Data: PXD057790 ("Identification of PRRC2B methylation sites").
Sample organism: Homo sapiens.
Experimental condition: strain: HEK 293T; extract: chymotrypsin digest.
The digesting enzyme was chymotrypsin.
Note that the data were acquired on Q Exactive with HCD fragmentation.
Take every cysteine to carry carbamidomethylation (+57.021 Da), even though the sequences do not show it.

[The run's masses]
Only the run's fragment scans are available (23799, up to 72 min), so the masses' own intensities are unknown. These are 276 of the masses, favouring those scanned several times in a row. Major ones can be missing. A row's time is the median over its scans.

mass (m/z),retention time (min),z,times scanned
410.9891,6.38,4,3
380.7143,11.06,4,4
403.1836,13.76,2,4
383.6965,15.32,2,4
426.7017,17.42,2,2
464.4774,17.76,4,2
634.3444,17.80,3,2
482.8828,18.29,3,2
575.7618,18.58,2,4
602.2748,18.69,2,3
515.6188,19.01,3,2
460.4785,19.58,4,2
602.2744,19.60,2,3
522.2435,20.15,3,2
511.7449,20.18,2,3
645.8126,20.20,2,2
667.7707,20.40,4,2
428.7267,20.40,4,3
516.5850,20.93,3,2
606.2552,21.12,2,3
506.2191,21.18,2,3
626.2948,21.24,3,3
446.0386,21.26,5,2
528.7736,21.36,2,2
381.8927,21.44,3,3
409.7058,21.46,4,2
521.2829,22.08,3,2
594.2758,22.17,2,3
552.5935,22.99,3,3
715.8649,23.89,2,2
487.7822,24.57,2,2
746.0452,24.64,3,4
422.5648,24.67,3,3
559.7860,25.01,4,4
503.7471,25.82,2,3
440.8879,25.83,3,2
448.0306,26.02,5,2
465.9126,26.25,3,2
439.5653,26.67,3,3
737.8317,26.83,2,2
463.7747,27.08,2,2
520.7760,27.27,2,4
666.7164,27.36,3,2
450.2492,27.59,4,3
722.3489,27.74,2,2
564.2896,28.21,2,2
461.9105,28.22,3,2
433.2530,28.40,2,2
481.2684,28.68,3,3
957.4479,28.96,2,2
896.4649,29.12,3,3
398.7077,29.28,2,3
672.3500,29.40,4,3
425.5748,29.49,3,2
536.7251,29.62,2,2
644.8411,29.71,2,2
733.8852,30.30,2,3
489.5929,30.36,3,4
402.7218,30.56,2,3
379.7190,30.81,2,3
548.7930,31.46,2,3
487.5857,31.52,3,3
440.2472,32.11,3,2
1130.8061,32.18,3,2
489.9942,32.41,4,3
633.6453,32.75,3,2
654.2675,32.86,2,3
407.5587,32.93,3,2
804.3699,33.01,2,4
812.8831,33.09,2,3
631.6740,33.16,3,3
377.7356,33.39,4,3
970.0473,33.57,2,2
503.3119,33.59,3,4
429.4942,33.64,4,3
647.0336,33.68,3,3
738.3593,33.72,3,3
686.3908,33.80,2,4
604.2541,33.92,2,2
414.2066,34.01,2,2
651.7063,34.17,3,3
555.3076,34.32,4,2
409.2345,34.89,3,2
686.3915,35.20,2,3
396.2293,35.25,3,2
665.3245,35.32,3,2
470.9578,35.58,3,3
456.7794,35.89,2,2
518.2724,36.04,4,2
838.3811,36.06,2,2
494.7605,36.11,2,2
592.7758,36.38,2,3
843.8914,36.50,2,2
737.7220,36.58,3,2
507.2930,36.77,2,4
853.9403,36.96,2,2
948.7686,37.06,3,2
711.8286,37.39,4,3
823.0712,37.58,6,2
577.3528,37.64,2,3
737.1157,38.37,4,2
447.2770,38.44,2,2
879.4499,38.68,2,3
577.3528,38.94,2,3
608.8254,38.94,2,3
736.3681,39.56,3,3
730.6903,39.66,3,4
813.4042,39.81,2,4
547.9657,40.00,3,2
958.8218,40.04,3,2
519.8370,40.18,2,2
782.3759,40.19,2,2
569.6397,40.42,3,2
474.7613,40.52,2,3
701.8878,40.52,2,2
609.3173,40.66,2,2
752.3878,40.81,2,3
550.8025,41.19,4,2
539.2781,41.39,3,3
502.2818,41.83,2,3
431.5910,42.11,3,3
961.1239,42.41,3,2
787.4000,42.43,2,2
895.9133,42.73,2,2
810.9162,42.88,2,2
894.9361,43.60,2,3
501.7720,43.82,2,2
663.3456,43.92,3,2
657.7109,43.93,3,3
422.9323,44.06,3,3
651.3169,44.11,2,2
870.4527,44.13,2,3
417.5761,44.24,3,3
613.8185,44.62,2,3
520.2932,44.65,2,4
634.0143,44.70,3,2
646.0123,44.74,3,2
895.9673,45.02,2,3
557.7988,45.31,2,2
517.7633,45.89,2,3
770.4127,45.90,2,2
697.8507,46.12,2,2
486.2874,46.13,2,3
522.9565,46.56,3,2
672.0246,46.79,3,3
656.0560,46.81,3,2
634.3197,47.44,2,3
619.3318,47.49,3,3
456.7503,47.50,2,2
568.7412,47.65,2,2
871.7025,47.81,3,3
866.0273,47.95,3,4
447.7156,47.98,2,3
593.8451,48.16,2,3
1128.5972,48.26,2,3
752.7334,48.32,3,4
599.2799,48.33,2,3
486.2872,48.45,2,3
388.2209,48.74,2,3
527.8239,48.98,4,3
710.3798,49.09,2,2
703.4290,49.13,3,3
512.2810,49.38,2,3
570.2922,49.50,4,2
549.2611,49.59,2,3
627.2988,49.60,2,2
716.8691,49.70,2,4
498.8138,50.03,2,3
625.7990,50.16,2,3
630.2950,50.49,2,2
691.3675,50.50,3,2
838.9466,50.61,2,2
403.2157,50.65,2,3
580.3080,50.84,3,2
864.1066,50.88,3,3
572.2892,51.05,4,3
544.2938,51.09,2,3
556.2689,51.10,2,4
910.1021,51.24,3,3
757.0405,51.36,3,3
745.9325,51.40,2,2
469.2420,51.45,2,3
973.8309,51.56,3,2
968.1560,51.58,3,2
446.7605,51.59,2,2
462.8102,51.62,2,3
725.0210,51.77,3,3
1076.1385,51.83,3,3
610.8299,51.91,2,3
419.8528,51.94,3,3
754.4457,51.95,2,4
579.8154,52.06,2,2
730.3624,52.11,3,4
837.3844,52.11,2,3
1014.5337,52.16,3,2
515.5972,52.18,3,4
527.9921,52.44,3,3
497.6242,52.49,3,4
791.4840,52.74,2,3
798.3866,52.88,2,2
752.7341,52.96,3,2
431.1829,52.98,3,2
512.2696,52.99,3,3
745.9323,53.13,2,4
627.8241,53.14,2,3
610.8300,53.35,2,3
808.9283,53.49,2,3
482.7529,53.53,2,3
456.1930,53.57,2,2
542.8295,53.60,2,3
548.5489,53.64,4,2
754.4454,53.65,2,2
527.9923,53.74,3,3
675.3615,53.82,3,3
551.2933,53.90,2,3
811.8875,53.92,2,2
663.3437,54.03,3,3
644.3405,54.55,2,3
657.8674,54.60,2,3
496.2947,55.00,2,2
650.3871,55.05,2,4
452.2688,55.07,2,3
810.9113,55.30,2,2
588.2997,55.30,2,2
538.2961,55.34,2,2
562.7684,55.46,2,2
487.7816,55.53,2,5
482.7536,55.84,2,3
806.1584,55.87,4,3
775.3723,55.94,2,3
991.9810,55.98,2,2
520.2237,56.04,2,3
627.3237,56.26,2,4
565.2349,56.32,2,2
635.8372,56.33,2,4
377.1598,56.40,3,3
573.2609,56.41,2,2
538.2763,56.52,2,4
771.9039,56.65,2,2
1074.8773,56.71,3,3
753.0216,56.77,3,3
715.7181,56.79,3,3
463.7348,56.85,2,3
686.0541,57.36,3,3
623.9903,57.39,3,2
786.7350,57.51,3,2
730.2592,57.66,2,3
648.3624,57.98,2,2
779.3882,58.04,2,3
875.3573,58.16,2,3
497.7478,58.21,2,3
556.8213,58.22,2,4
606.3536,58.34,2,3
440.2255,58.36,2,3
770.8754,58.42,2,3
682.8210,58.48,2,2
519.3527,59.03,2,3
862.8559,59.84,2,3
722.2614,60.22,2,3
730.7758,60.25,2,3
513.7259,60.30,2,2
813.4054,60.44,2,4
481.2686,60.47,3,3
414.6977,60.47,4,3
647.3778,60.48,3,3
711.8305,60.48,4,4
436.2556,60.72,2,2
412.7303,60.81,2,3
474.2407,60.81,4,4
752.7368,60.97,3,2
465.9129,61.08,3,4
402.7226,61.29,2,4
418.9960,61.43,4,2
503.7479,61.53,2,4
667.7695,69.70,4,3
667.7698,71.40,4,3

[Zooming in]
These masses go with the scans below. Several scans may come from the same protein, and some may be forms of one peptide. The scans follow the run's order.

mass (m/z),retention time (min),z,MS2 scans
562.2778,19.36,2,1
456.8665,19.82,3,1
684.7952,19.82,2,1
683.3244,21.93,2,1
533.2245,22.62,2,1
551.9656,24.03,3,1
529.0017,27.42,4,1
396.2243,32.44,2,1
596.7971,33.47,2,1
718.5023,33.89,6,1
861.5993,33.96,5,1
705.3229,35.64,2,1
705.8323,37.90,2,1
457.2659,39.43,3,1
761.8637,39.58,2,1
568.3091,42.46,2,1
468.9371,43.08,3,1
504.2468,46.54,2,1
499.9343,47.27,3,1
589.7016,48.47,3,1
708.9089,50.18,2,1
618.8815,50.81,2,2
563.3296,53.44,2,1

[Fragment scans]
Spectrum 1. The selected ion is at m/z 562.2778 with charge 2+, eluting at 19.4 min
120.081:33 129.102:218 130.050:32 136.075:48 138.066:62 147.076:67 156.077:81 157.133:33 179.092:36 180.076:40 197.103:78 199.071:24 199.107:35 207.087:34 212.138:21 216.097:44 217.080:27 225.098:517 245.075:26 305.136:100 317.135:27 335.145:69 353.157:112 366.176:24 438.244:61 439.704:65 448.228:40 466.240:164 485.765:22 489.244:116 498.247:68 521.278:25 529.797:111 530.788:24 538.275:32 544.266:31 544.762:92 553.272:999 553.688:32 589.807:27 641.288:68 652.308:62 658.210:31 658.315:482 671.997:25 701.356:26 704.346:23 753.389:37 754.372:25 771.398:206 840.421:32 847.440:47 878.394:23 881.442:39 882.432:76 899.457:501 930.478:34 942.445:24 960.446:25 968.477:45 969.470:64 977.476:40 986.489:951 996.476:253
Identified fragments:
| m/z | ion |
|---|---|
| 147.08 | y1 |
| 658.32 | y5 |
| 771.40 | y6 |
| 899.46 | y7 |
| 986.49 | y8 |
| 225.10 | b2 |
| 353.16 | b3 |
| 466.24 | b4 |
| 977.48 | b8 |
| 489.24 | b8(2+) |
| 130.05 | y1-17 |
| 641.29 | y5-17 |
| 753.39 | y6-18 |
| 754.37 | y6-17 |
| 881.44 | y7-18 |
| 882.43 | y7-17 |
| 968.48 | y8-18 |
| 969.47 | y8-17 |
| 207.09 | b2-18 |
| 335.15 | b3-18 |
| 448.23 | b4-18 |
| 960.45 | b8-17 |
| 197.10 | a2 |
| 438.24 | a4 |
| 553.27 | prec-18(2+) |
| 216.10 | internal SQ |
Leading candidate: HSQIPREEQ [0.99]
From: ATP-dependent RNA helicase A (DHX9, Q08211)

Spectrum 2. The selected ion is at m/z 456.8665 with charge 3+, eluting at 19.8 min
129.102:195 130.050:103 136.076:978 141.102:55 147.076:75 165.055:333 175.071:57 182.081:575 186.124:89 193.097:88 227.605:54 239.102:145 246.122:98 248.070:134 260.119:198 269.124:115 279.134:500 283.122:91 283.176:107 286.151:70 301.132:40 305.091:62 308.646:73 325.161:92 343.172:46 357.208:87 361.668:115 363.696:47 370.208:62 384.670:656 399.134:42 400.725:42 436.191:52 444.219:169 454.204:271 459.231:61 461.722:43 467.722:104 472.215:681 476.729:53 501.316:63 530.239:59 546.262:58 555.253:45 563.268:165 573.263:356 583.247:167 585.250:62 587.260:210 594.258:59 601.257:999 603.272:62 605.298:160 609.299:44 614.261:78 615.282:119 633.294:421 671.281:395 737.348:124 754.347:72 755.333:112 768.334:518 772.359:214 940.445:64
Identified fragments:
| m/z | ion |
|---|---|
| 182.08 | y1 |
| 239.10 | y2 |
| 399.13 | y3 |
| 614.26 | y5 |
| 671.28 | y6 |
| 768.33 | y7 |
| 384.67 | y7(2+) |
| 286.15 | b2 |
| 343.17 | b3 |
| 472.22 | b4 |
| 601.26 | b5 |
| 301.13 | b5(2+) |
| 755.33 | b7 |
| 594.26 | b11(2+) |
| 269.12 | b2-17 |
| 325.16 | b3-18 |
| 454.20 | b4-18 |
| 227.61 | b4-18(2+) |
| 583.25 | b5-18 |
| 476.73 | b9-18(2+) |
| 585.25 | b11-18(2+) |
| 444.22 | a4 |
| 573.26 | a5 |
| 186.12 | internal GK |
| 248.07 | internal SC |
| 283.18 | internal PGK |
| 305.09 | internal SCG |
| 370.21 | internal PGKS |
| 530.24 | internal PGKSC |
| 587.26 | internal PGKSCG |
| 136.08 | Imm-Y |
Leading candidate: ERGEEPGKSCGY [0.99]
From: ATP-dependent RNA helicase A (DHX9, Q08211)

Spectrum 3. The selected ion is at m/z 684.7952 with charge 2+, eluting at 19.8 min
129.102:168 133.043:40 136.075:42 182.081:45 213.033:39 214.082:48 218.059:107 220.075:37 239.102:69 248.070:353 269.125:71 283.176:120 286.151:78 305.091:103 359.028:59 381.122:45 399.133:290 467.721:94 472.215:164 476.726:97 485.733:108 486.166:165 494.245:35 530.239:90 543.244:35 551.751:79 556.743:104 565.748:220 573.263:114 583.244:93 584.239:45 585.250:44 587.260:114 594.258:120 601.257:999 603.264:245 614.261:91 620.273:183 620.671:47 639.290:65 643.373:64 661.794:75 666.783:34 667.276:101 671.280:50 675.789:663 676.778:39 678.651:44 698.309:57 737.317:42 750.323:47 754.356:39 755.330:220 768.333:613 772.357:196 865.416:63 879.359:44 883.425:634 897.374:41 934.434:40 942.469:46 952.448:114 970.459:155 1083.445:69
The same neutral mass as scan 2, in a different charge state and at about the same time. Recurring here: scan 2's b7, b11(2+), y1, y2, y3, y5, y6 and y7.
Identified fragments:
| m/z | ion |
|---|---|
| 182.08 | y1 |
| 239.10 | y2 |
| 399.13 | y3 |
| 486.17 | y4 |
| 614.26 | y5 |
| 671.28 | y6 |
| 768.33 | y7 |
| 897.37 | y8 |
| 1083.45 | y10 |
| 620.27 | y11(2+) |
| 286.15 | b2 |
| 472.22 | b4 |
| 601.26 | b5 |
| 698.31 | b6 |
| 755.33 | b7 |
| 883.43 | b8 |
| 970.46 | b9 |
| 485.73 | b9(2+) |
| 565.75 | b10(2+) |
| 594.26 | b11(2+) |
| 381.12 | y3-18 |
| 750.32 | y7-18 |
| 879.36 | y8-18 |
| 269.13 | b2-17 |
| 583.24 | b5-18 |
| 737.32 | b7-18 |
| 865.42 | b8-18 |
| 952.45 | b9-18 |
| 476.73 | b9-18(2+) |
| 556.74 | b10-18(2+) |
| 585.25 | b11-18(2+) |
| 573.26 | a5 |
| 942.47 | a9 |
| 675.79 | prec-18(2+) |
| 218.06 | internal CG |
| 220.08 | internal SC-28 |
| 248.07 | internal SC |
| 283.18 | internal PGK |
| 305.09 | internal SCG |
| 530.24 | internal PGKSC |
| 587.26 | internal PGKSCG |
| 133.04 | Imm-C(cam) |
| 136.08 | Imm-Y |
Leading candidate: ERGEEPGKSCGY [0.99]
From: ATP-dependent RNA helicase A (DHX9, Q08211)

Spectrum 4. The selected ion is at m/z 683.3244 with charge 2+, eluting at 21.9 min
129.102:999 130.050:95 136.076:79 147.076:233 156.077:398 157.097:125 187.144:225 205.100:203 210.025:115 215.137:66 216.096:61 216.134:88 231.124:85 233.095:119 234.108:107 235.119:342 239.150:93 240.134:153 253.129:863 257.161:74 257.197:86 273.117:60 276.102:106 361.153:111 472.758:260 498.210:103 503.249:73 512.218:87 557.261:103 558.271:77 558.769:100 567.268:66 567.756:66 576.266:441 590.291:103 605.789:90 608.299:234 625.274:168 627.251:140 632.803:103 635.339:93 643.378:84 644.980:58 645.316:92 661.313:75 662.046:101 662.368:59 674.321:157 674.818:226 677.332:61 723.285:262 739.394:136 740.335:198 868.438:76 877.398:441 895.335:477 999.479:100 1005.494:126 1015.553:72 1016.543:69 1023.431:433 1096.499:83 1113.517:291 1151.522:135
Identified fragments:
| m/z | ion |
|---|---|
| 156.08 | y1 |
| 253.13 | y2 |
| 498.21 | y4 |
| 627.25 | y5 |
| 740.34 | y6 |
| 877.40 | y7 |
| 1005.49 | y8 |
| 503.25 | y8(2+) |
| 632.80 | y10(2+) |
| 233.10 | b2 |
| 361.15 | b3 |
| 739.39 | b6 |
| 868.44 | b7 |
| 999.48 | b8 |
| 1113.52 | b9 |
| 557.26 | b9(2+) |
| 605.79 | b10(2+) |
| 235.12 | y2-18 |
| 558.27 | y9-18(2+) |
| 558.77 | y9-17(2+) |
| 608.30 | b5-18 |
| 1096.50 | b9-17 |
| 205.10 | a2 |
| 674.32 | prec-18(2+) |
| 674.82 | prec-17(2+) |
| 257.16 | internal QK |
Leading candidate: TMQKHLEMNPH [0.99]
From: ATP-dependent RNA helicase A (DHX9, Q08211)

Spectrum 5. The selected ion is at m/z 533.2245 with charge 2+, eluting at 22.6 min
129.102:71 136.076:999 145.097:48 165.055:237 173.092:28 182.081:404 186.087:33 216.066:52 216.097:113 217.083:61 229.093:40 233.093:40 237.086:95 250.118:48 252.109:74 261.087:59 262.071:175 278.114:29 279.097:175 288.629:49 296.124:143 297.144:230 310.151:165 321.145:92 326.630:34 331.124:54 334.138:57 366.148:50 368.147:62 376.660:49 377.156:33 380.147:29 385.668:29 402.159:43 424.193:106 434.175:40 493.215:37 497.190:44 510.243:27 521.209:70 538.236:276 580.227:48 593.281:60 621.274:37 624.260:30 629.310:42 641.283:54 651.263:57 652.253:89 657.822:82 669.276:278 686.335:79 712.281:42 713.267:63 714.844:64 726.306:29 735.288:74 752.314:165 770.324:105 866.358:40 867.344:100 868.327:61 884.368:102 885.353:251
Identified fragments:
| m/z | ion |
|---|---|
| 182.08 | y1 |
| 296.12 | y2 |
| 173.09 | b2 |
| 310.15 | b3 |
| 424.19 | b4 |
| 538.24 | b5 |
| 669.28 | b6 |
| 770.32 | b7 |
| 385.67 | b7(2+) |
| 884.37 | b8 |
| 278.11 | y2-18 |
| 279.10 | y2-17 |
| 380.15 | y3-17 |
| 521.21 | b5-17 |
| 651.26 | b6-18 |
| 652.25 | b6-17 |
| 326.63 | b6-17(2+) |
| 752.31 | b7-18 |
| 376.66 | b7-18(2+) |
| 377.16 | b7-17(2+) |
| 866.36 | b8-18 |
| 867.34 | b8-17 |
| 434.18 | b8-17(2+) |
| 145.10 | a2 |
| 510.24 | a5 |
| 641.28 | a6 |
| 216.10 | internal TN |
| 229.09 | internal NN |
| 233.09 | internal MT |
| 252.11 | internal HN |
| 497.19 | internal HNNM |
| 136.08 | Imm-Y |
Leading candidate: TAHNNMTNY [0.99]
From: ATP-dependent RNA helicase A (DHX9, Q08211)

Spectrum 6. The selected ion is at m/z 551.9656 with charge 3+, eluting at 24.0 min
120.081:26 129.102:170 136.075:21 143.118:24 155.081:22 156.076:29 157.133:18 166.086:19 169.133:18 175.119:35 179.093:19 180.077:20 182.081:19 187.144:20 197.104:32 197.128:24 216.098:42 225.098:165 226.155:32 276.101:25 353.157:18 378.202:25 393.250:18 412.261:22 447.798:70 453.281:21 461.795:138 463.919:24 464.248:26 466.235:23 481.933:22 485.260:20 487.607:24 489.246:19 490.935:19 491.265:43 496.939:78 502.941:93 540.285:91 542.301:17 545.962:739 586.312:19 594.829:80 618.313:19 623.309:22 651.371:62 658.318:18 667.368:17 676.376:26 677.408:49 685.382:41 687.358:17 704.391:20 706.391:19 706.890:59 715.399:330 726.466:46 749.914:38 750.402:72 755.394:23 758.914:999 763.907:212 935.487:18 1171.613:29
Relative to scan 1, this peptide measures about 530.33 Da heavier. Shared peaks include scan 1's b2, b3 and b8(2+). Shifted by that mass: scan 1's y1 to 677.41 (y5 here).
Identified fragments:
| m/z | ion |
|---|---|
| 166.09 | y1 |
| 393.25 | y3 |
| 197.13 | y3(2+) |
| 677.41 | y5 |
| 935.49 | y7 |
| 594.83 | y9(2+) |
| 651.37 | y10(2+) |
| 715.40 | y11(2+) |
| 758.91 | y12(2+) |
| 225.10 | b2 |
| 353.16 | b3 |
| 489.25 | b8(2+) |
| 1171.61 | y9-17 |
| 586.31 | y9-17(2+) |
| 706.39 | y11-18(2+) |
| 706.89 | y11-17(2+) |
| 749.91 | y12-18(2+) |
| 750.40 | y12-17(2+) |
| 197.10 | a2 |
| 545.96 | prec-18(3+) |
| 216.10 | internal SQ |
| 542.30 | internal EQRK |
| 120.08 | Imm-F |
Leading candidate: HSQIPREEQRKVF [0.99]
From: ATP-dependent RNA helicase A (DHX9, Q08211)

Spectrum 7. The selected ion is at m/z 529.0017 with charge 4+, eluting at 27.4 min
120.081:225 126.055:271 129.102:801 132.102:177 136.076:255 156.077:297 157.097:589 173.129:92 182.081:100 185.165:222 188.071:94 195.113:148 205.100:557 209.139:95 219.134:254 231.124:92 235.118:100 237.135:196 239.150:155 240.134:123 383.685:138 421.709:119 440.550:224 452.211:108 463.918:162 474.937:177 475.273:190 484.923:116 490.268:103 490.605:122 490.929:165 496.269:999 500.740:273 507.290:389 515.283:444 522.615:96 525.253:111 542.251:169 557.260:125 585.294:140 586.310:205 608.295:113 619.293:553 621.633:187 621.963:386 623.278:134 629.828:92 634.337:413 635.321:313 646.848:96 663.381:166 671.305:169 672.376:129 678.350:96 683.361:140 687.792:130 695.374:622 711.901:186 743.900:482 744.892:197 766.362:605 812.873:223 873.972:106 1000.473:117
Identified fragments:
| m/z | ion |
|---|---|
| 182.08 | y1 |
| 619.29 | y5 |
| 766.36 | y6 |
| 383.69 | y6(2+) |
| 452.21 | y7(2+) |
| 1000.47 | y8 |
| 500.74 | y8(2+) |
| 623.28 | y10(2+) |
| 812.87 | y13(2+) |
| 542.25 | y13(3+) |
| 557.26 | b9(2+) |
| 608.30 | b5-18 |
| 205.10 | a2 |
| 120.08 | Imm-F |
| 136.08 | Imm-Y |
Leading candidate: TMQKHLEMNPHFGSHRY [0.99]
From: ATP-dependent RNA helicase A (DHX9, Q08211)

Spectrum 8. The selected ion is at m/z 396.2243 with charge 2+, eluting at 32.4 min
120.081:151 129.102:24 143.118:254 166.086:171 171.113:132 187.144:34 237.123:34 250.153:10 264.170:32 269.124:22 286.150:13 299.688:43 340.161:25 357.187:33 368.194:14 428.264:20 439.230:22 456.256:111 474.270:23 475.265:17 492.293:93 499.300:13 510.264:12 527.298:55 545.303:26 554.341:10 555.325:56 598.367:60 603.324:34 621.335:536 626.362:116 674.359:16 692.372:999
Identified fragments:
| m/z | ion |
|---|---|
| 166.09 | y1 |
| 237.12 | y2 |
| 492.29 | y4 |
| 621.34 | y5 |
| 692.37 | y6 |
| 171.11 | b2 |
| 456.26 | b4 |
| 555.33 | b5 |
| 626.36 | b6 |
| 475.27 | y4-17 |
| 603.32 | y5-18 |
| 674.36 | y6-18 |
| 439.23 | b4-17 |
| 143.12 | a2 |
| 428.26 | a4 |
| 598.37 | a6 |
| 286.15 | internal ER |
| 357.19 | internal AER |
| 120.08 | Imm-F |
Leading candidate: VAERVAF [0.99]
From: ATP-dependent RNA helicase A (DHX9, Q08211)

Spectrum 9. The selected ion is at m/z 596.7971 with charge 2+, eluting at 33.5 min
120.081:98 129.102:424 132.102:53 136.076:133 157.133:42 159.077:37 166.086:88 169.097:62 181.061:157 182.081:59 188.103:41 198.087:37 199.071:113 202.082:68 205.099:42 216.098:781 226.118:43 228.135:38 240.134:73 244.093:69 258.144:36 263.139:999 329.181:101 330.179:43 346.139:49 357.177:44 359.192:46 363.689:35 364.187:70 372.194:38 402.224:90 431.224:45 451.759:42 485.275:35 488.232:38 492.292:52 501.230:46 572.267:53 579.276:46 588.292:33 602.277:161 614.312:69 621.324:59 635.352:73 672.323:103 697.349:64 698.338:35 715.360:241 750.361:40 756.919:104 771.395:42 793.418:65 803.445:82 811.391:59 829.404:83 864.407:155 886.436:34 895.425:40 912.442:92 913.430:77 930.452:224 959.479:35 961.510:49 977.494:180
Identified fragments:
| m/z | ion |
|---|---|
| 166.09 | y1 |
| 263.14 | y2 |
| 364.19 | y3 |
| 621.32 | y5 |
| 750.36 | y6 |
| 864.41 | y7 |
| 977.49 | y8 |
| 216.10 | b2 |
| 329.18 | b3 |
| 572.27 | b5 |
| 829.40 | b7 |
| 930.45 | b8 |
| 959.48 | y8-18 |
| 198.09 | b2-18 |
| 199.07 | b2-17 |
| 811.39 | b7-18 |
| 912.44 | b8-18 |
| 913.43 | b8-17 |
| 188.10 | a2 |
| 228.14 | internal LN |
| 240.13 | internal EK-18 |
| 244.09 | internal NE |
| 258.14 | internal EK |
| 357.18 | internal LNE |
| 359.19 | internal KET |
| 485.28 | internal LNEK |
| 488.23 | internal EKET |
| 501.23 | internal NEKE |
| 120.08 | Imm-F |
Leading candidate: SQLNEKETPF [0.99]
From: ATP-dependent RNA helicase A (DHX9, Q08211)

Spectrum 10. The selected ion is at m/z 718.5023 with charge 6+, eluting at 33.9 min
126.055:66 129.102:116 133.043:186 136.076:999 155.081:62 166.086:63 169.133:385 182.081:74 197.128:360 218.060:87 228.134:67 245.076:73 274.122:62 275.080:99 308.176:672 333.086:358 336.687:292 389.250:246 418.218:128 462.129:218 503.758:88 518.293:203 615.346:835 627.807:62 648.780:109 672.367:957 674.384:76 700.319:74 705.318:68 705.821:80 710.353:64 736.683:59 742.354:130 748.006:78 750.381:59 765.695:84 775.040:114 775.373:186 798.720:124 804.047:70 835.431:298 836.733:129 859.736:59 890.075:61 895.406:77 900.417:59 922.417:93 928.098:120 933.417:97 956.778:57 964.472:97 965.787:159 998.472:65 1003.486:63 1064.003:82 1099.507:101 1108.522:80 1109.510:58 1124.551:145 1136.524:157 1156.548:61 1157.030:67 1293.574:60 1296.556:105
Identified fragments:
| m/z | ion |
|---|---|
| 389.25 | y3 |
| 518.29 | y4 |
| 615.35 | y5 |
| 308.18 | y5(2+) |
| 672.37 | y6 |
| 336.69 | y6(2+) |
| 835.43 | y7 |
| 418.22 | y7(2+) |
| 964.47 | y8 |
| 1136.52 | y10 |
| 1296.56 | y11 |
| 648.78 | y11(2+) |
| 705.32 | y12(2+) |
| 197.13 | b2 |
| 775.04 | b21(3+) |
| 798.72 | b22(3+) |
| 836.73 | b23(3+) |
| 890.08 | b24(3+) |
| 928.10 | b25(3+) |
| 965.79 | b26(3+) |
| 1003.49 | b27(3+) |
| 169.13 | a2 |
| 155.08 | internal GP |
| 218.06 | internal CG |
| 228.13 | internal NL |
| 245.08 | internal ED |
| 274.12 | internal IC |
| 275.08 | internal NC |
| 333.09 | internal CGD |
| 462.13 | internal CGDE |
| 133.04 | Imm-C(cam) |
| 136.08 | Imm-Y |
| 705.82 | y12(2+) 13C |
| 775.37 | b21(3+) 13C |
Leading candidate: VPPPKDKKKKDKDDDGGEDDDANCNLICGDEYGPETRL via the M+2 peak [0.85]
From: ATP-dependent RNA helicase A (DHX9, Q08211)

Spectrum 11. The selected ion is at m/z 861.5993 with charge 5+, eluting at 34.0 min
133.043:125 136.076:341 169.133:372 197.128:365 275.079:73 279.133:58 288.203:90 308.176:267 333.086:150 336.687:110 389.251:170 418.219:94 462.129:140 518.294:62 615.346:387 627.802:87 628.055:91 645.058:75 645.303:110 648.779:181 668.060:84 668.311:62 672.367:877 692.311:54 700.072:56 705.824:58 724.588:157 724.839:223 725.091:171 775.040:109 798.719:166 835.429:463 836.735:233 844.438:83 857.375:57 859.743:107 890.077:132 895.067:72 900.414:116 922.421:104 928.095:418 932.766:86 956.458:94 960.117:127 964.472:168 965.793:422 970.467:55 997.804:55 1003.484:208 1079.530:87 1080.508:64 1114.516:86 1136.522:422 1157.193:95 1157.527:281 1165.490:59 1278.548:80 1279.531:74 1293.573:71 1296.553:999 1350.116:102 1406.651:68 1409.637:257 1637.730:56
Identified fragments:
| m/z | ion |
|---|---|
| 288.20 | y2 |
| 389.25 | y3 |
| 518.29 | y4 |
| 615.35 | y5 |
| 308.18 | y5(2+) |
| 672.37 | y6 |
| 336.69 | y6(2+) |
| 835.43 | y7 |
| 418.22 | y7(2+) |
| 964.47 | y8 |
| 1136.52 | y10 |
| 1296.55 | y11 |
| 648.78 | y11(2+) |
| 1409.64 | y12 |
| 197.13 | b2 |
| 775.04 | b21(3+) |
| 798.72 | b22(3+) |
| 836.74 | b23(3+) |
| 890.08 | b24(3+) |
| 928.10 | b25(3+) |
| 965.79 | b26(3+) |
| 1003.48 | b27(3+) |
| 1157.19 | b31(3+) |
| 1278.55 | y11-18 |
| 1279.53 | y11-17 |
| 169.13 | a2 |
| 275.08 | internal NC |
| 333.09 | internal CGD |
| 462.13 | internal CGDE |
| 133.04 | Imm-C(cam) |
| 136.08 | Imm-Y |
| 1157.53 | b31(3+) 13C |
Leading candidate: VPPPKDKKKKDKDDDGGEDDDANCNLICGDEYGPETRL [0.90]
From: ATP-dependent RNA helicase A (DHX9, Q08211)

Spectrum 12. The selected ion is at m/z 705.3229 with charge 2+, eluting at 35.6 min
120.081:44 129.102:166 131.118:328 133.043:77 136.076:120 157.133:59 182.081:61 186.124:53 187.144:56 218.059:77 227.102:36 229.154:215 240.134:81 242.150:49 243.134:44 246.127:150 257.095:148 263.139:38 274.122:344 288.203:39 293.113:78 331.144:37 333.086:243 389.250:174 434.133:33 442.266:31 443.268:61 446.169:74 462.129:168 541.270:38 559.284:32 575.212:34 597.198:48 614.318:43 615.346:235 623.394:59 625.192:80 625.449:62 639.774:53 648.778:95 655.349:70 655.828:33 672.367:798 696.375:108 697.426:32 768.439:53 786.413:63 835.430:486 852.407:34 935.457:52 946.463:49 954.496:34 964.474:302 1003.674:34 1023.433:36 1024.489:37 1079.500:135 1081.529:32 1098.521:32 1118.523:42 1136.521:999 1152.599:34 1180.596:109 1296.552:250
Relative to scan 11, the neutral mass is about 2894.33 Da lighter. Shared peaks include scan 11's y3, y5, y6, y7, y8, y10, y11 and y11(2+).
Identified fragments:
| m/z | ion |
|---|---|
| 288.20 | y2 |
| 389.25 | y3 |
| 615.35 | y5 |
| 672.37 | y6 |
| 835.43 | y7 |
| 964.47 | y8 |
| 1079.50 | y9 |
| 1136.52 | y10 |
| 1296.55 | y11 |
| 648.78 | y11(2+) |
| 274.12 | b2 |
| 331.14 | b3 |
| 446.17 | b4 |
| 575.21 | b5 |
| 639.77 | b11(2+) |
| 946.46 | y8-18 |
| 246.13 | a2 |
| 218.06 | internal CG |
| 227.10 | internal PE |
| 293.11 | internal EY |
| 333.09 | internal CGD |
| 462.13 | internal CGDE |
| 133.04 | Imm-C(cam) |
| 136.08 | Imm-Y |
Leading candidate: ICGDEYGPETRL [0.99]
From: ATP-dependent RNA helicase A (DHX9, Q08211)

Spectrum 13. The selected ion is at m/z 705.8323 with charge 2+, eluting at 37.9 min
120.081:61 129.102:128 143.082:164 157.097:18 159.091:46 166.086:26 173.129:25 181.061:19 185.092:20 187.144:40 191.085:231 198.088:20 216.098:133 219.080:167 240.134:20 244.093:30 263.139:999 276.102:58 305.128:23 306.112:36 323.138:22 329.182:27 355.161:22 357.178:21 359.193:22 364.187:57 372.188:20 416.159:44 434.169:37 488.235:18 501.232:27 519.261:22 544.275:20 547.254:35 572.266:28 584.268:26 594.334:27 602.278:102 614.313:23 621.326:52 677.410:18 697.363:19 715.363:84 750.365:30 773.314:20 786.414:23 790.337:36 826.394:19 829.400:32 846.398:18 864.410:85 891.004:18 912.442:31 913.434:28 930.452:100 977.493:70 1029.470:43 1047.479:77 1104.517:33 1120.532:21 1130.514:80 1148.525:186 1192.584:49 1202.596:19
Compared with scan 9, the neutral mass is about 218.07 Da heavier. Recurring here: that scan's y1, y2, y3, y5, y6, y7 and y8. Shifted by that mass: scan 9's b2 to 434.17 (b4 here), b3 to 547.25 (b5 here), b5 to 790.34 (b7 here), b7 to 1047.48 (b9 here), b8 to 1148.53 (b10 here).
Identified fragments:
| m/z | ion |
|---|---|
| 166.09 | y1 |
| 263.14 | y2 |
| 364.19 | y3 |
| 621.33 | y5 |
| 750.37 | y6 |
| 864.41 | y7 |
| 977.49 | y8 |
| 1192.58 | y10 |
| 219.08 | b2 |
| 306.11 | b3 |
| 434.17 | b4 |
| 547.25 | b5 |
| 790.34 | b7 |
| 1047.48 | b9 |
| 1148.53 | b10 |
| 846.40 | y7-18 |
| 544.28 | y9-18(2+) |
| 416.16 | b4-18 |
| 773.31 | b7-17 |
| 1029.47 | b9-18 |
| 1130.51 | b10-18 |
| 191.09 | a2 |
| 519.26 | a5 |
| 1120.53 | a10 |
| 198.09 | internal SQ-18 |
| 216.10 | internal SQ |
| 244.09 | internal NE |
| 329.18 | internal SQL |
| 357.18 | internal LNE |
| 359.19 | internal KET |
| 372.19 | internal NEK |
| 488.24 | internal EKET |
| 501.23 | internal NEKE |
| 120.08 | Imm-F |
Leading candidate: SMSQLNEKETPF [0.99]
From: ATP-dependent RNA helicase A (DHX9, Q08211)

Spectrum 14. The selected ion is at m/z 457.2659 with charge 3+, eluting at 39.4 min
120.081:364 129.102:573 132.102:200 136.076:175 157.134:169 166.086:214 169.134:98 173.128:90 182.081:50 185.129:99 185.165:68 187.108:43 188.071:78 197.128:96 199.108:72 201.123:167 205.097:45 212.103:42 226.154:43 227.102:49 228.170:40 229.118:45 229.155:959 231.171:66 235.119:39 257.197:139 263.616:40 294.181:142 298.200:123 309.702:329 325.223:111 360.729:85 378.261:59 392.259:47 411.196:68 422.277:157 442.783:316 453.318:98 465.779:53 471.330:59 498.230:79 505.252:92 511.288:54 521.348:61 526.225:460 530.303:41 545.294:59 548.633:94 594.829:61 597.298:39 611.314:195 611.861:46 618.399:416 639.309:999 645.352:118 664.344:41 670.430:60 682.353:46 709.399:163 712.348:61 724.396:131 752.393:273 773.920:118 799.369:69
Identified fragments:
| m/z | ion |
|---|---|
| 166.09 | y1 |
| 294.18 | y2 |
| 422.28 | y3 |
| 521.35 | y4 |
| 618.40 | y5 |
| 309.70 | y5(2+) |
| 526.23 | b4 |
| 263.62 | b4(2+) |
| 639.31 | b5 |
| 752.39 | b6 |
| 498.23 | a4 |
| 611.31 | a5 |
| 724.40 | a6 |
| 325.22 | internal PVK |
| 453.32 | internal PVKK |
| 120.08 | Imm-F |
Leading candidate: [Gln->pyro-Glu]-QERELLPVKKF [0.99]
From: ATP-dependent RNA helicase A (DHX9, Q08211)

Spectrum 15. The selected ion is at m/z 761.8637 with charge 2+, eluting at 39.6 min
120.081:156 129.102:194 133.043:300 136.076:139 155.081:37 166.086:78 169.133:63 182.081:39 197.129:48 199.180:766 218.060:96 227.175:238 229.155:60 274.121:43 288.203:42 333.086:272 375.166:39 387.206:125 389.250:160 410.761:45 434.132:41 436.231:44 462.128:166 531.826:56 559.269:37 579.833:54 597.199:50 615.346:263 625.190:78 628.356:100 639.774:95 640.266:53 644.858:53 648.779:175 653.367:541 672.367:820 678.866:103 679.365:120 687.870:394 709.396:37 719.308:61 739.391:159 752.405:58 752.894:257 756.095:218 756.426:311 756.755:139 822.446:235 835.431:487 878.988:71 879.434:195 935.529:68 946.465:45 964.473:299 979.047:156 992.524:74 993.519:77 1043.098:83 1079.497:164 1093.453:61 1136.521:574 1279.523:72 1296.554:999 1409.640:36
Compared with scan 12, this peptide measures about 113.08 Da heavier. Shared peaks include scan 12's y5, y6, y7, y8, y9, y10, y11 and y11(2+). Shifted by that mass: scan 12's b2 to 387.21 (b3 here).
Identified fragments:
| m/z | ion |
|---|---|
| 288.20 | y2 |
| 389.25 | y3 |
| 615.35 | y5 |
| 672.37 | y6 |
| 835.43 | y7 |
| 964.47 | y8 |
| 1079.50 | y9 |
| 1136.52 | y10 |
| 1296.55 | y11 |
| 648.78 | y11(2+) |
| 1409.64 | y12 |
| 227.18 | b2 |
| 387.21 | b3 |
| 946.47 | y8-18 |
| 1279.52 | y11-17 |
| 639.77 | y11-18(2+) |
| 640.27 | y11-17(2+) |
| 199.18 | a2 |
| 155.08 | internal GP |
| 218.06 | internal CG |
| 274.12 | internal IC |
| 333.09 | internal CGD |
| 462.13 | internal CGDE |
| 133.04 | Imm-C(cam) |
| 136.08 | Imm-Y |
Leading candidate: LICGDEYGPETRL [0.99]
From: ATP-dependent RNA helicase A (DHX9, Q08211)

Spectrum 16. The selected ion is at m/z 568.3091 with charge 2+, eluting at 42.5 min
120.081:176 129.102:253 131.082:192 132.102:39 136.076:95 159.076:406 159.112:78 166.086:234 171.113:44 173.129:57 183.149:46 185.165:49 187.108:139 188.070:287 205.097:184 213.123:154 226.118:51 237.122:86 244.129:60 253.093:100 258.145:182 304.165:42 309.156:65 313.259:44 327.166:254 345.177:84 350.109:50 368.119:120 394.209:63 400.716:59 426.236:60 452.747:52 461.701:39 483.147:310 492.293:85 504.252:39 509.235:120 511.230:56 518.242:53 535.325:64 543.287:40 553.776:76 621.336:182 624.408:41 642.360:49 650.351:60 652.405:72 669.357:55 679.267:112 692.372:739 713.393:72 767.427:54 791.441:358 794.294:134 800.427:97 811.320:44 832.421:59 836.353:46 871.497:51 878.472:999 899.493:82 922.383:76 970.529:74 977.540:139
Against scan 8, this peptide measures about 344.17 Da heavier. The peaks in common include scan 8's y1, y2, y4, y5 and y6. Moved by the same mass: that scan's b4 to 800.43 (b8 here), b5 to 899.49 (b9 here), b6 to 970.53 (b10 here).
Identified fragments:
| m/z | ion |
|---|---|
| 166.09 | y1 |
| 237.12 | y2 |
| 492.29 | y4 |
| 621.34 | y5 |
| 692.37 | y6 |
| 791.44 | y7 |
| 878.47 | y8 |
| 977.54 | y9 |
| 159.08 | b2 |
| 258.15 | b3 |
| 345.18 | b4 |
| 800.43 | b8 |
| 400.72 | b8(2+) |
| 899.49 | b9 |
| 970.53 | b10 |
| 327.17 | b4-18 |
| 426.24 | b5-18 |
| 131.08 | a2 |
| 871.50 | a9 |
| 159.11 | internal VS-28 |
| 171.11 | internal AV |
| 187.11 | internal VS |
| 120.08 | Imm-F |
Leading candidate: SAVSVAERVAF [0.99]
From: ATP-dependent RNA helicase A (DHX9, Q08211)

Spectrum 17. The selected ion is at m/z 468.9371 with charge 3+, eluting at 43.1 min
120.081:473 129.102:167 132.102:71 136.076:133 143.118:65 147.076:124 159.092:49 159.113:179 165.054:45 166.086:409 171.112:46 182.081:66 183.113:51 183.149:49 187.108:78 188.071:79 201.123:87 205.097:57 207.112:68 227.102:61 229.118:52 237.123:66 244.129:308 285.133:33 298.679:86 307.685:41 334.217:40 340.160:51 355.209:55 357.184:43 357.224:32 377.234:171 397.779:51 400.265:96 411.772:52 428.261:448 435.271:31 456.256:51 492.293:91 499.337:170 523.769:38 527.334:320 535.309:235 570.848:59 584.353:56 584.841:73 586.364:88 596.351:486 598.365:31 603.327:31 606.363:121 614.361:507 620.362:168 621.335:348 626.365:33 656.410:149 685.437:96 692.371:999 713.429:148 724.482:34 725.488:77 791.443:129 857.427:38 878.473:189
Compared with scan 16, the neutral mass is about 269.19 Da heavier. Recurring here: that scan's y1, y2, y4, y5, y6, y7 and y8. Shifted by that mass, divided by the ion's charge: that scan's b2 to 428.26 (b4 here), b3 to 527.33 (b5 here), b4 to 614.36 (b6 here), b8(2+) to 535.31 (b10(2+) here).
Identified fragments:
| m/z | ion |
|---|---|
| 166.09 | y1 |
| 237.12 | y2 |
| 492.29 | y4 |
| 621.34 | y5 |
| 692.37 | y6 |
| 791.44 | y7 |
| 878.47 | y8 |
| 357.22 | b3 |
| 428.26 | b4 |
| 527.33 | b5 |
| 614.36 | b6 |
| 307.69 | b6(2+) |
| 713.43 | b7 |
| 535.31 | b10(2+) |
| 584.84 | b11(2+) |
| 620.36 | b12(2+) |
| 603.33 | y5-18 |
| 596.35 | b6-18 |
| 298.68 | b6-18(2+) |
| 400.27 | a4 |
| 499.34 | a5 |
| 586.36 | a6 |
| 685.44 | a7 |
| 143.12 | internal AV-28 |
| 159.11 | internal VS-28 |
| 171.11 | internal AV |
| 183.11 | internal IS-18 |
| 187.11 | internal VS |
| 201.12 | internal IS |
| 456.26 | internal VAER |
| 120.08 | Imm-F |
Leading candidate: RISAVSVAERVAF [0.99]
From: ATP-dependent RNA helicase A (DHX9, Q08211)

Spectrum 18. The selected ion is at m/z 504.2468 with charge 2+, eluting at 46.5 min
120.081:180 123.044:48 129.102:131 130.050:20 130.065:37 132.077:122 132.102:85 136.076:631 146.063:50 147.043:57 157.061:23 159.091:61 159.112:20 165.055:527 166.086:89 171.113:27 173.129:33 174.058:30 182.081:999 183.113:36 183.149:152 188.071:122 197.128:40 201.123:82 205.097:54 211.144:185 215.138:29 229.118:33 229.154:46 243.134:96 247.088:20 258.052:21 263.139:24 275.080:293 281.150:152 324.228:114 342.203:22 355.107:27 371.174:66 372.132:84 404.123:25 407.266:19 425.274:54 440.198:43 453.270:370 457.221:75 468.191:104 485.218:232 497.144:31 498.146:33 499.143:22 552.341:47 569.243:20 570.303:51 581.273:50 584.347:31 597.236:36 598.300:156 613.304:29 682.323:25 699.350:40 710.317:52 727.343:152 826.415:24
Identified fragments:
| m/z | ion |
|---|---|
| 182.08 | y1 |
| 281.15 | y2 |
| 275.08 | b2 |
| 372.13 | b3 |
| 485.22 | b4 |
| 598.30 | b5 |
| 727.34 | b6 |
| 826.42 | b7 |
| 263.14 | y2-18 |
| 258.05 | b2-17 |
| 355.11 | b3-17 |
| 468.19 | b4-17 |
| 581.27 | b5-17 |
| 710.32 | b6-17 |
| 247.09 | a2 |
| 457.22 | a4 |
| 570.30 | a5 |
| 699.35 | a6 |
| 183.15 | internal PI-28 |
| 201.12 | internal EV-28 |
| 211.14 | internal PI |
| 215.14 | internal IE-28 |
| 229.12 | internal EV |
| 243.13 | internal IE |
| 324.23 | internal PII |
| 342.20 | internal IEV |
| 371.17 | internal CPI |
| 453.27 | internal PIIE |
| 552.34 | internal PIIEV |
| 136.08 | Imm-Y |
Leading candidate: NCPIIEVY [0.99]
From: ATP-dependent RNA helicase A (DHX9, Q08211)

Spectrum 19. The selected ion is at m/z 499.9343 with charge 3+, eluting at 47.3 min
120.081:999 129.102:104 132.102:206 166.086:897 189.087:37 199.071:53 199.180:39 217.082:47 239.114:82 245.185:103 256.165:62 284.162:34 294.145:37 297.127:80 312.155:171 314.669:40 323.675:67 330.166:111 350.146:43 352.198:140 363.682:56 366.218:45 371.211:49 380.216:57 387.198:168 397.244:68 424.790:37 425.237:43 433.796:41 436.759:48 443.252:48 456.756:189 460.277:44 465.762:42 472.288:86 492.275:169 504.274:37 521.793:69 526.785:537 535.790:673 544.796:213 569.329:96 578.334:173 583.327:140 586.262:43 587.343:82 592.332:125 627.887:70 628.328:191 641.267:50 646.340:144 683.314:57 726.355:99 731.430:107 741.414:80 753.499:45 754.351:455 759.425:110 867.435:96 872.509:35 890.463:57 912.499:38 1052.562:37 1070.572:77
Identified fragments:
| m/z | ion |
|---|---|
| 166.09 | y1 |
| 297.13 | y2 |
| 217.08 | b2 |
| 330.17 | b3 |
| 443.25 | b4 |
| 465.76 | b8(2+) |
| 544.80 | b10(2+) |
| 199.07 | b2-18 |
| 312.16 | b3-18 |
| 425.24 | b4-18 |
| 912.50 | b8-18 |
| 456.76 | b8-18(2+) |
| 492.28 | b9-18(2+) |
| 1070.57 | b10-18 |
| 535.79 | b10-18(2+) |
| 592.33 | b11-18(2+) |
| 189.09 | a2 |
| 646.34 | internal PRPHAS |
| 120.08 | Imm-F |
Leading candidate: ESILPRPHASIMF [0.99]
From: ATP-dependent RNA helicase A (DHX9, Q08211)

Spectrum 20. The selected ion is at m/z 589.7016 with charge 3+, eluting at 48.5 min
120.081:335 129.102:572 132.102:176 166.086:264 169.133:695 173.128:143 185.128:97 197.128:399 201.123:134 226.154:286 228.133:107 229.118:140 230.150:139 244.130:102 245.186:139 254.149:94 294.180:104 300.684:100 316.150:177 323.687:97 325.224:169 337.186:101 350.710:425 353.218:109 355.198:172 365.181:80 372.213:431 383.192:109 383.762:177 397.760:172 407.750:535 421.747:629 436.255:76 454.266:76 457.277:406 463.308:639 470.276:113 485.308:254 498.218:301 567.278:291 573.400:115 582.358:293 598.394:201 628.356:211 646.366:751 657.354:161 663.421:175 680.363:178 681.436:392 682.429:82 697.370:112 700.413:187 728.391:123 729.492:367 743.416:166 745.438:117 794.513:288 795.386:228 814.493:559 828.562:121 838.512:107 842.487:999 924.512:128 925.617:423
Identified fragments:
| m/z | ion |
|---|---|
| 132.10 | y1 |
| 245.19 | y2 |
| 573.40 | y5 |
| 729.49 | y7 |
| 828.56 | y8 |
| 925.62 | y9 |
| 463.31 | y9(2+) |
| 646.37 | b5 |
| 323.69 | b5(2+) |
| 743.42 | b6 |
| 372.21 | b6(2+) |
| 842.49 | b7 |
| 421.75 | b7(2+) |
| 470.28 | b8(2+) |
| 628.36 | b5-18 |
| 814.49 | a7 |
| 254.15 | internal PVG |
| 294.18 | internal PVP |
| 353.22 | internal VPVG |
| 454.27 | internal PVGVT |
| 582.36 | internal PVGVTK |
| 120.08 | Imm-F |
Leading candidate: RKVFDPVPVGVTKVIL [0.99]
From: ATP-dependent RNA helicase A (DHX9, Q08211)

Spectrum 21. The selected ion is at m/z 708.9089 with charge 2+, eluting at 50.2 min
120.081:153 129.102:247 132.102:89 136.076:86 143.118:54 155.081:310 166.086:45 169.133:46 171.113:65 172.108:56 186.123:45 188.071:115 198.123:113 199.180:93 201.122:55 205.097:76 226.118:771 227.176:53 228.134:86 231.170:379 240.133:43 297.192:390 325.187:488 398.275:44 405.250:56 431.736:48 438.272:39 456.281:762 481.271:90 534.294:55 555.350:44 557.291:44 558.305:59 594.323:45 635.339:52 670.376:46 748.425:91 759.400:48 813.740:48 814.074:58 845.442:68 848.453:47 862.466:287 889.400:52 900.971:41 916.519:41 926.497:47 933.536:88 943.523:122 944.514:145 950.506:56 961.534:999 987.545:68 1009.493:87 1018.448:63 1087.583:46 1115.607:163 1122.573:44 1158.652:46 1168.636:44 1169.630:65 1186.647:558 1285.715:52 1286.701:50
Identified fragments:
| m/z | ion |
|---|---|
| 132.10 | y1 |
| 231.17 | y2 |
| 456.28 | y5 |
| 555.35 | y6 |
| 405.25 | b3 |
| 534.29 | b4 |
| 635.34 | b5 |
| 748.43 | b6 |
| 862.47 | b7 |
| 431.74 | b7(2+) |
| 961.53 | b8 |
| 481.27 | b8(2+) |
| 1115.61 | b10 |
| 558.31 | b10(2+) |
| 1186.65 | b11 |
| 1285.72 | b12 |
| 845.44 | b7-17 |
| 943.52 | b8-18 |
| 944.51 | b8-17 |
| 1168.64 | b11-18 |
| 1169.63 | b11-17 |
| 933.54 | a8 |
| 1158.65 | a11 |
| 143.12 | internal AV-28 |
| 155.08 | internal PG |
| 171.11 | internal AV |
| 226.12 | internal PGA |
| 228.13 | internal LN |
| 325.19 | internal VPGA |
| 136.08 | Imm-Y |
Leading candidate: KYIETLNVPGAVL [0.99]
From: ATP-dependent RNA helicase A (DHX9, Q08211)

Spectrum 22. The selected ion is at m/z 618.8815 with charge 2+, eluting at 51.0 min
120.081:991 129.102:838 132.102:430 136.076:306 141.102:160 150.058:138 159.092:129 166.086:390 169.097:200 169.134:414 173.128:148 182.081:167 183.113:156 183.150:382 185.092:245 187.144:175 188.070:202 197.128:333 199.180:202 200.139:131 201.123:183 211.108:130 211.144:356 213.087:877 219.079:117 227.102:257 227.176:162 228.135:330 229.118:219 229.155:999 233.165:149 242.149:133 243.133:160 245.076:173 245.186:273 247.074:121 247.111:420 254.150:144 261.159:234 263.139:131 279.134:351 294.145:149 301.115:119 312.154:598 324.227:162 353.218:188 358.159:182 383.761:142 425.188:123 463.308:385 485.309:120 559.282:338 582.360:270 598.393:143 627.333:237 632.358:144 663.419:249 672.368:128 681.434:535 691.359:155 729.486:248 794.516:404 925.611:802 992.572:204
Compared with scan 20, this peptide measures about 530.33 Da lighter. Recurring here: scan 20's y1, y2, y7, y9 and y9(2+). Shifted by that mass: that scan's b6 to 213.09 (b2 here), b7 to 312.15 (b3 here).
Identified fragments:
| m/z | ion |
|---|---|
| 132.10 | y1 |
| 245.19 | y2 |
| 729.49 | y7 |
| 925.61 | y9 |
| 463.31 | y9(2+) |
| 213.09 | b2 |
| 312.15 | b3 |
| 992.57 | b10 |
| 227.18 | y2-18 |
| 294.15 | b3-18 |
| 185.09 | a2 |
| 254.15 | internal PVG |
| 353.22 | internal VPVG |
| 582.36 | internal PVGVTK |
Leading candidate: DPVPVGVTKVIL [0.90]
From: ATP-dependent RNA helicase A (DHX9, Q08211)

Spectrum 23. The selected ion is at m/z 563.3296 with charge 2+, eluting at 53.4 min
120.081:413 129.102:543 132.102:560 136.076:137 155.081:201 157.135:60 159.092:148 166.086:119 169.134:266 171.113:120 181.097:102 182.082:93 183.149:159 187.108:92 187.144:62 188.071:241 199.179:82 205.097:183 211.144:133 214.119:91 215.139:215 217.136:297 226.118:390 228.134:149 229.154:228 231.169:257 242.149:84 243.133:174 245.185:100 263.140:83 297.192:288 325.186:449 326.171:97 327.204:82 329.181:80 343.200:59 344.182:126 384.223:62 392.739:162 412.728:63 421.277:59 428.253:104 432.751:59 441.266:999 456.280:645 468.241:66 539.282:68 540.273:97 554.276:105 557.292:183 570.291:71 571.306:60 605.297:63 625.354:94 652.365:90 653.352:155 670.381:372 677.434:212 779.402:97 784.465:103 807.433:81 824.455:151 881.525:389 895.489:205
Against scan 21, this peptide measures about 291.16 Da lighter. Shared peaks include that scan's y1, y2 and y5. Moved by the same mass: that scan's b4 to 243.13 (b2 here), b5 to 344.18 (b3 here), b7 to 571.31 (b5 here), b8 to 670.38 (b6 here), b10 to 824.46 (b8 here).
Identified fragments:
| m/z | ion |
|---|---|
| 132.10 | y1 |
| 231.17 | y2 |
| 456.28 | y5 |
| 243.13 | b2 |
| 344.18 | b3 |
| 571.31 | b5 |
| 670.38 | b6 |
| 824.46 | b8 |
| 895.49 | b9 |
| 326.17 | b3-18 |
| 554.28 | b5-17 |
| 652.37 | b6-18 |
| 653.35 | b6-17 |
| 807.43 | b8-17 |
| 215.14 | a2 |
| 226.12 | internal PGA |
| 228.13 | internal GAV |
| 325.19 | internal VPGA |
| 327.20 | internal LNV |
| 329.18 | internal TLN |
| 428.25 | internal TLNV |
Leading candidate: IETLNVPGAVL [0.99]
From: ATP-dependent RNA helicase A (DHX9, Q08211)

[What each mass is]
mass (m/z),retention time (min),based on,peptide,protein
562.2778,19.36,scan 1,HSQIPREEQ,DHX9
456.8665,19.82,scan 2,ERGEEPGKSCGY,DHX9
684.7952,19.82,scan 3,ERGEEPGKSCGY,DHX9
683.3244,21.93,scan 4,TMQKHLEMNPH,DHX9
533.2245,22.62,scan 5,TAHNNMTNY,DHX9
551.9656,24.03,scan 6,HSQIPREEQRKVF,DHX9
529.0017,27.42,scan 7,TMQKHLEMNPHFGSHRY,DHX9
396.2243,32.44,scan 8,VAERVAF,DHX9
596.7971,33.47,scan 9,SQLNEKETPF,DHX9
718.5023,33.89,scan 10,VPPPKDKKKKDKDDDGGEDDDANCNLICGDEYGPETRL via the M+2 peak,DHX9
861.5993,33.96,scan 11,VPPPKDKKKKDKDDDGGEDDDANCNLICGDEYGPETRL,DHX9
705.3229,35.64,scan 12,ICGDEYGPETRL,DHX9
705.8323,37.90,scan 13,SMSQLNEKETPF,DHX9
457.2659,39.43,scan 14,[Gln->pyro-Glu]-QERELLPVKKF,DHX9
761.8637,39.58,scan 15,LICGDEYGPETRL,DHX9
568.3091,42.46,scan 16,SAVSVAERVAF,DHX9
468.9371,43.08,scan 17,RISAVSVAERVAF,DHX9
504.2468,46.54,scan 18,NCPIIEVY,DHX9
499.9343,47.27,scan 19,ESILPRPHASIMF,DHX9
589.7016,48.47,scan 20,RKVFDPVPVGVTKVIL,DHX9
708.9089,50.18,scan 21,KYIETLNVPGAVL,DHX9
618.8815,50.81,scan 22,DPVPVGVTKVIL,DHX9
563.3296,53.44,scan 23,IETLNVPGAVL,DHX9

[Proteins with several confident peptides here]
- Scans 1, 2, 3, 4, 5, 6, 7, 8, 9, 10, 11, 12, 13, 14, 15, 16, 17, 18, 19, 20, 21, 22 and 23: 21 peptides of ATP-dependent RNA helicase A (DHX9, Q08211). These scans cover residues 383-393, 447-471, 476-488, 557-564, 585-634, 642-654, 665-681, 687-711 and 740-748 of its 1270 residues.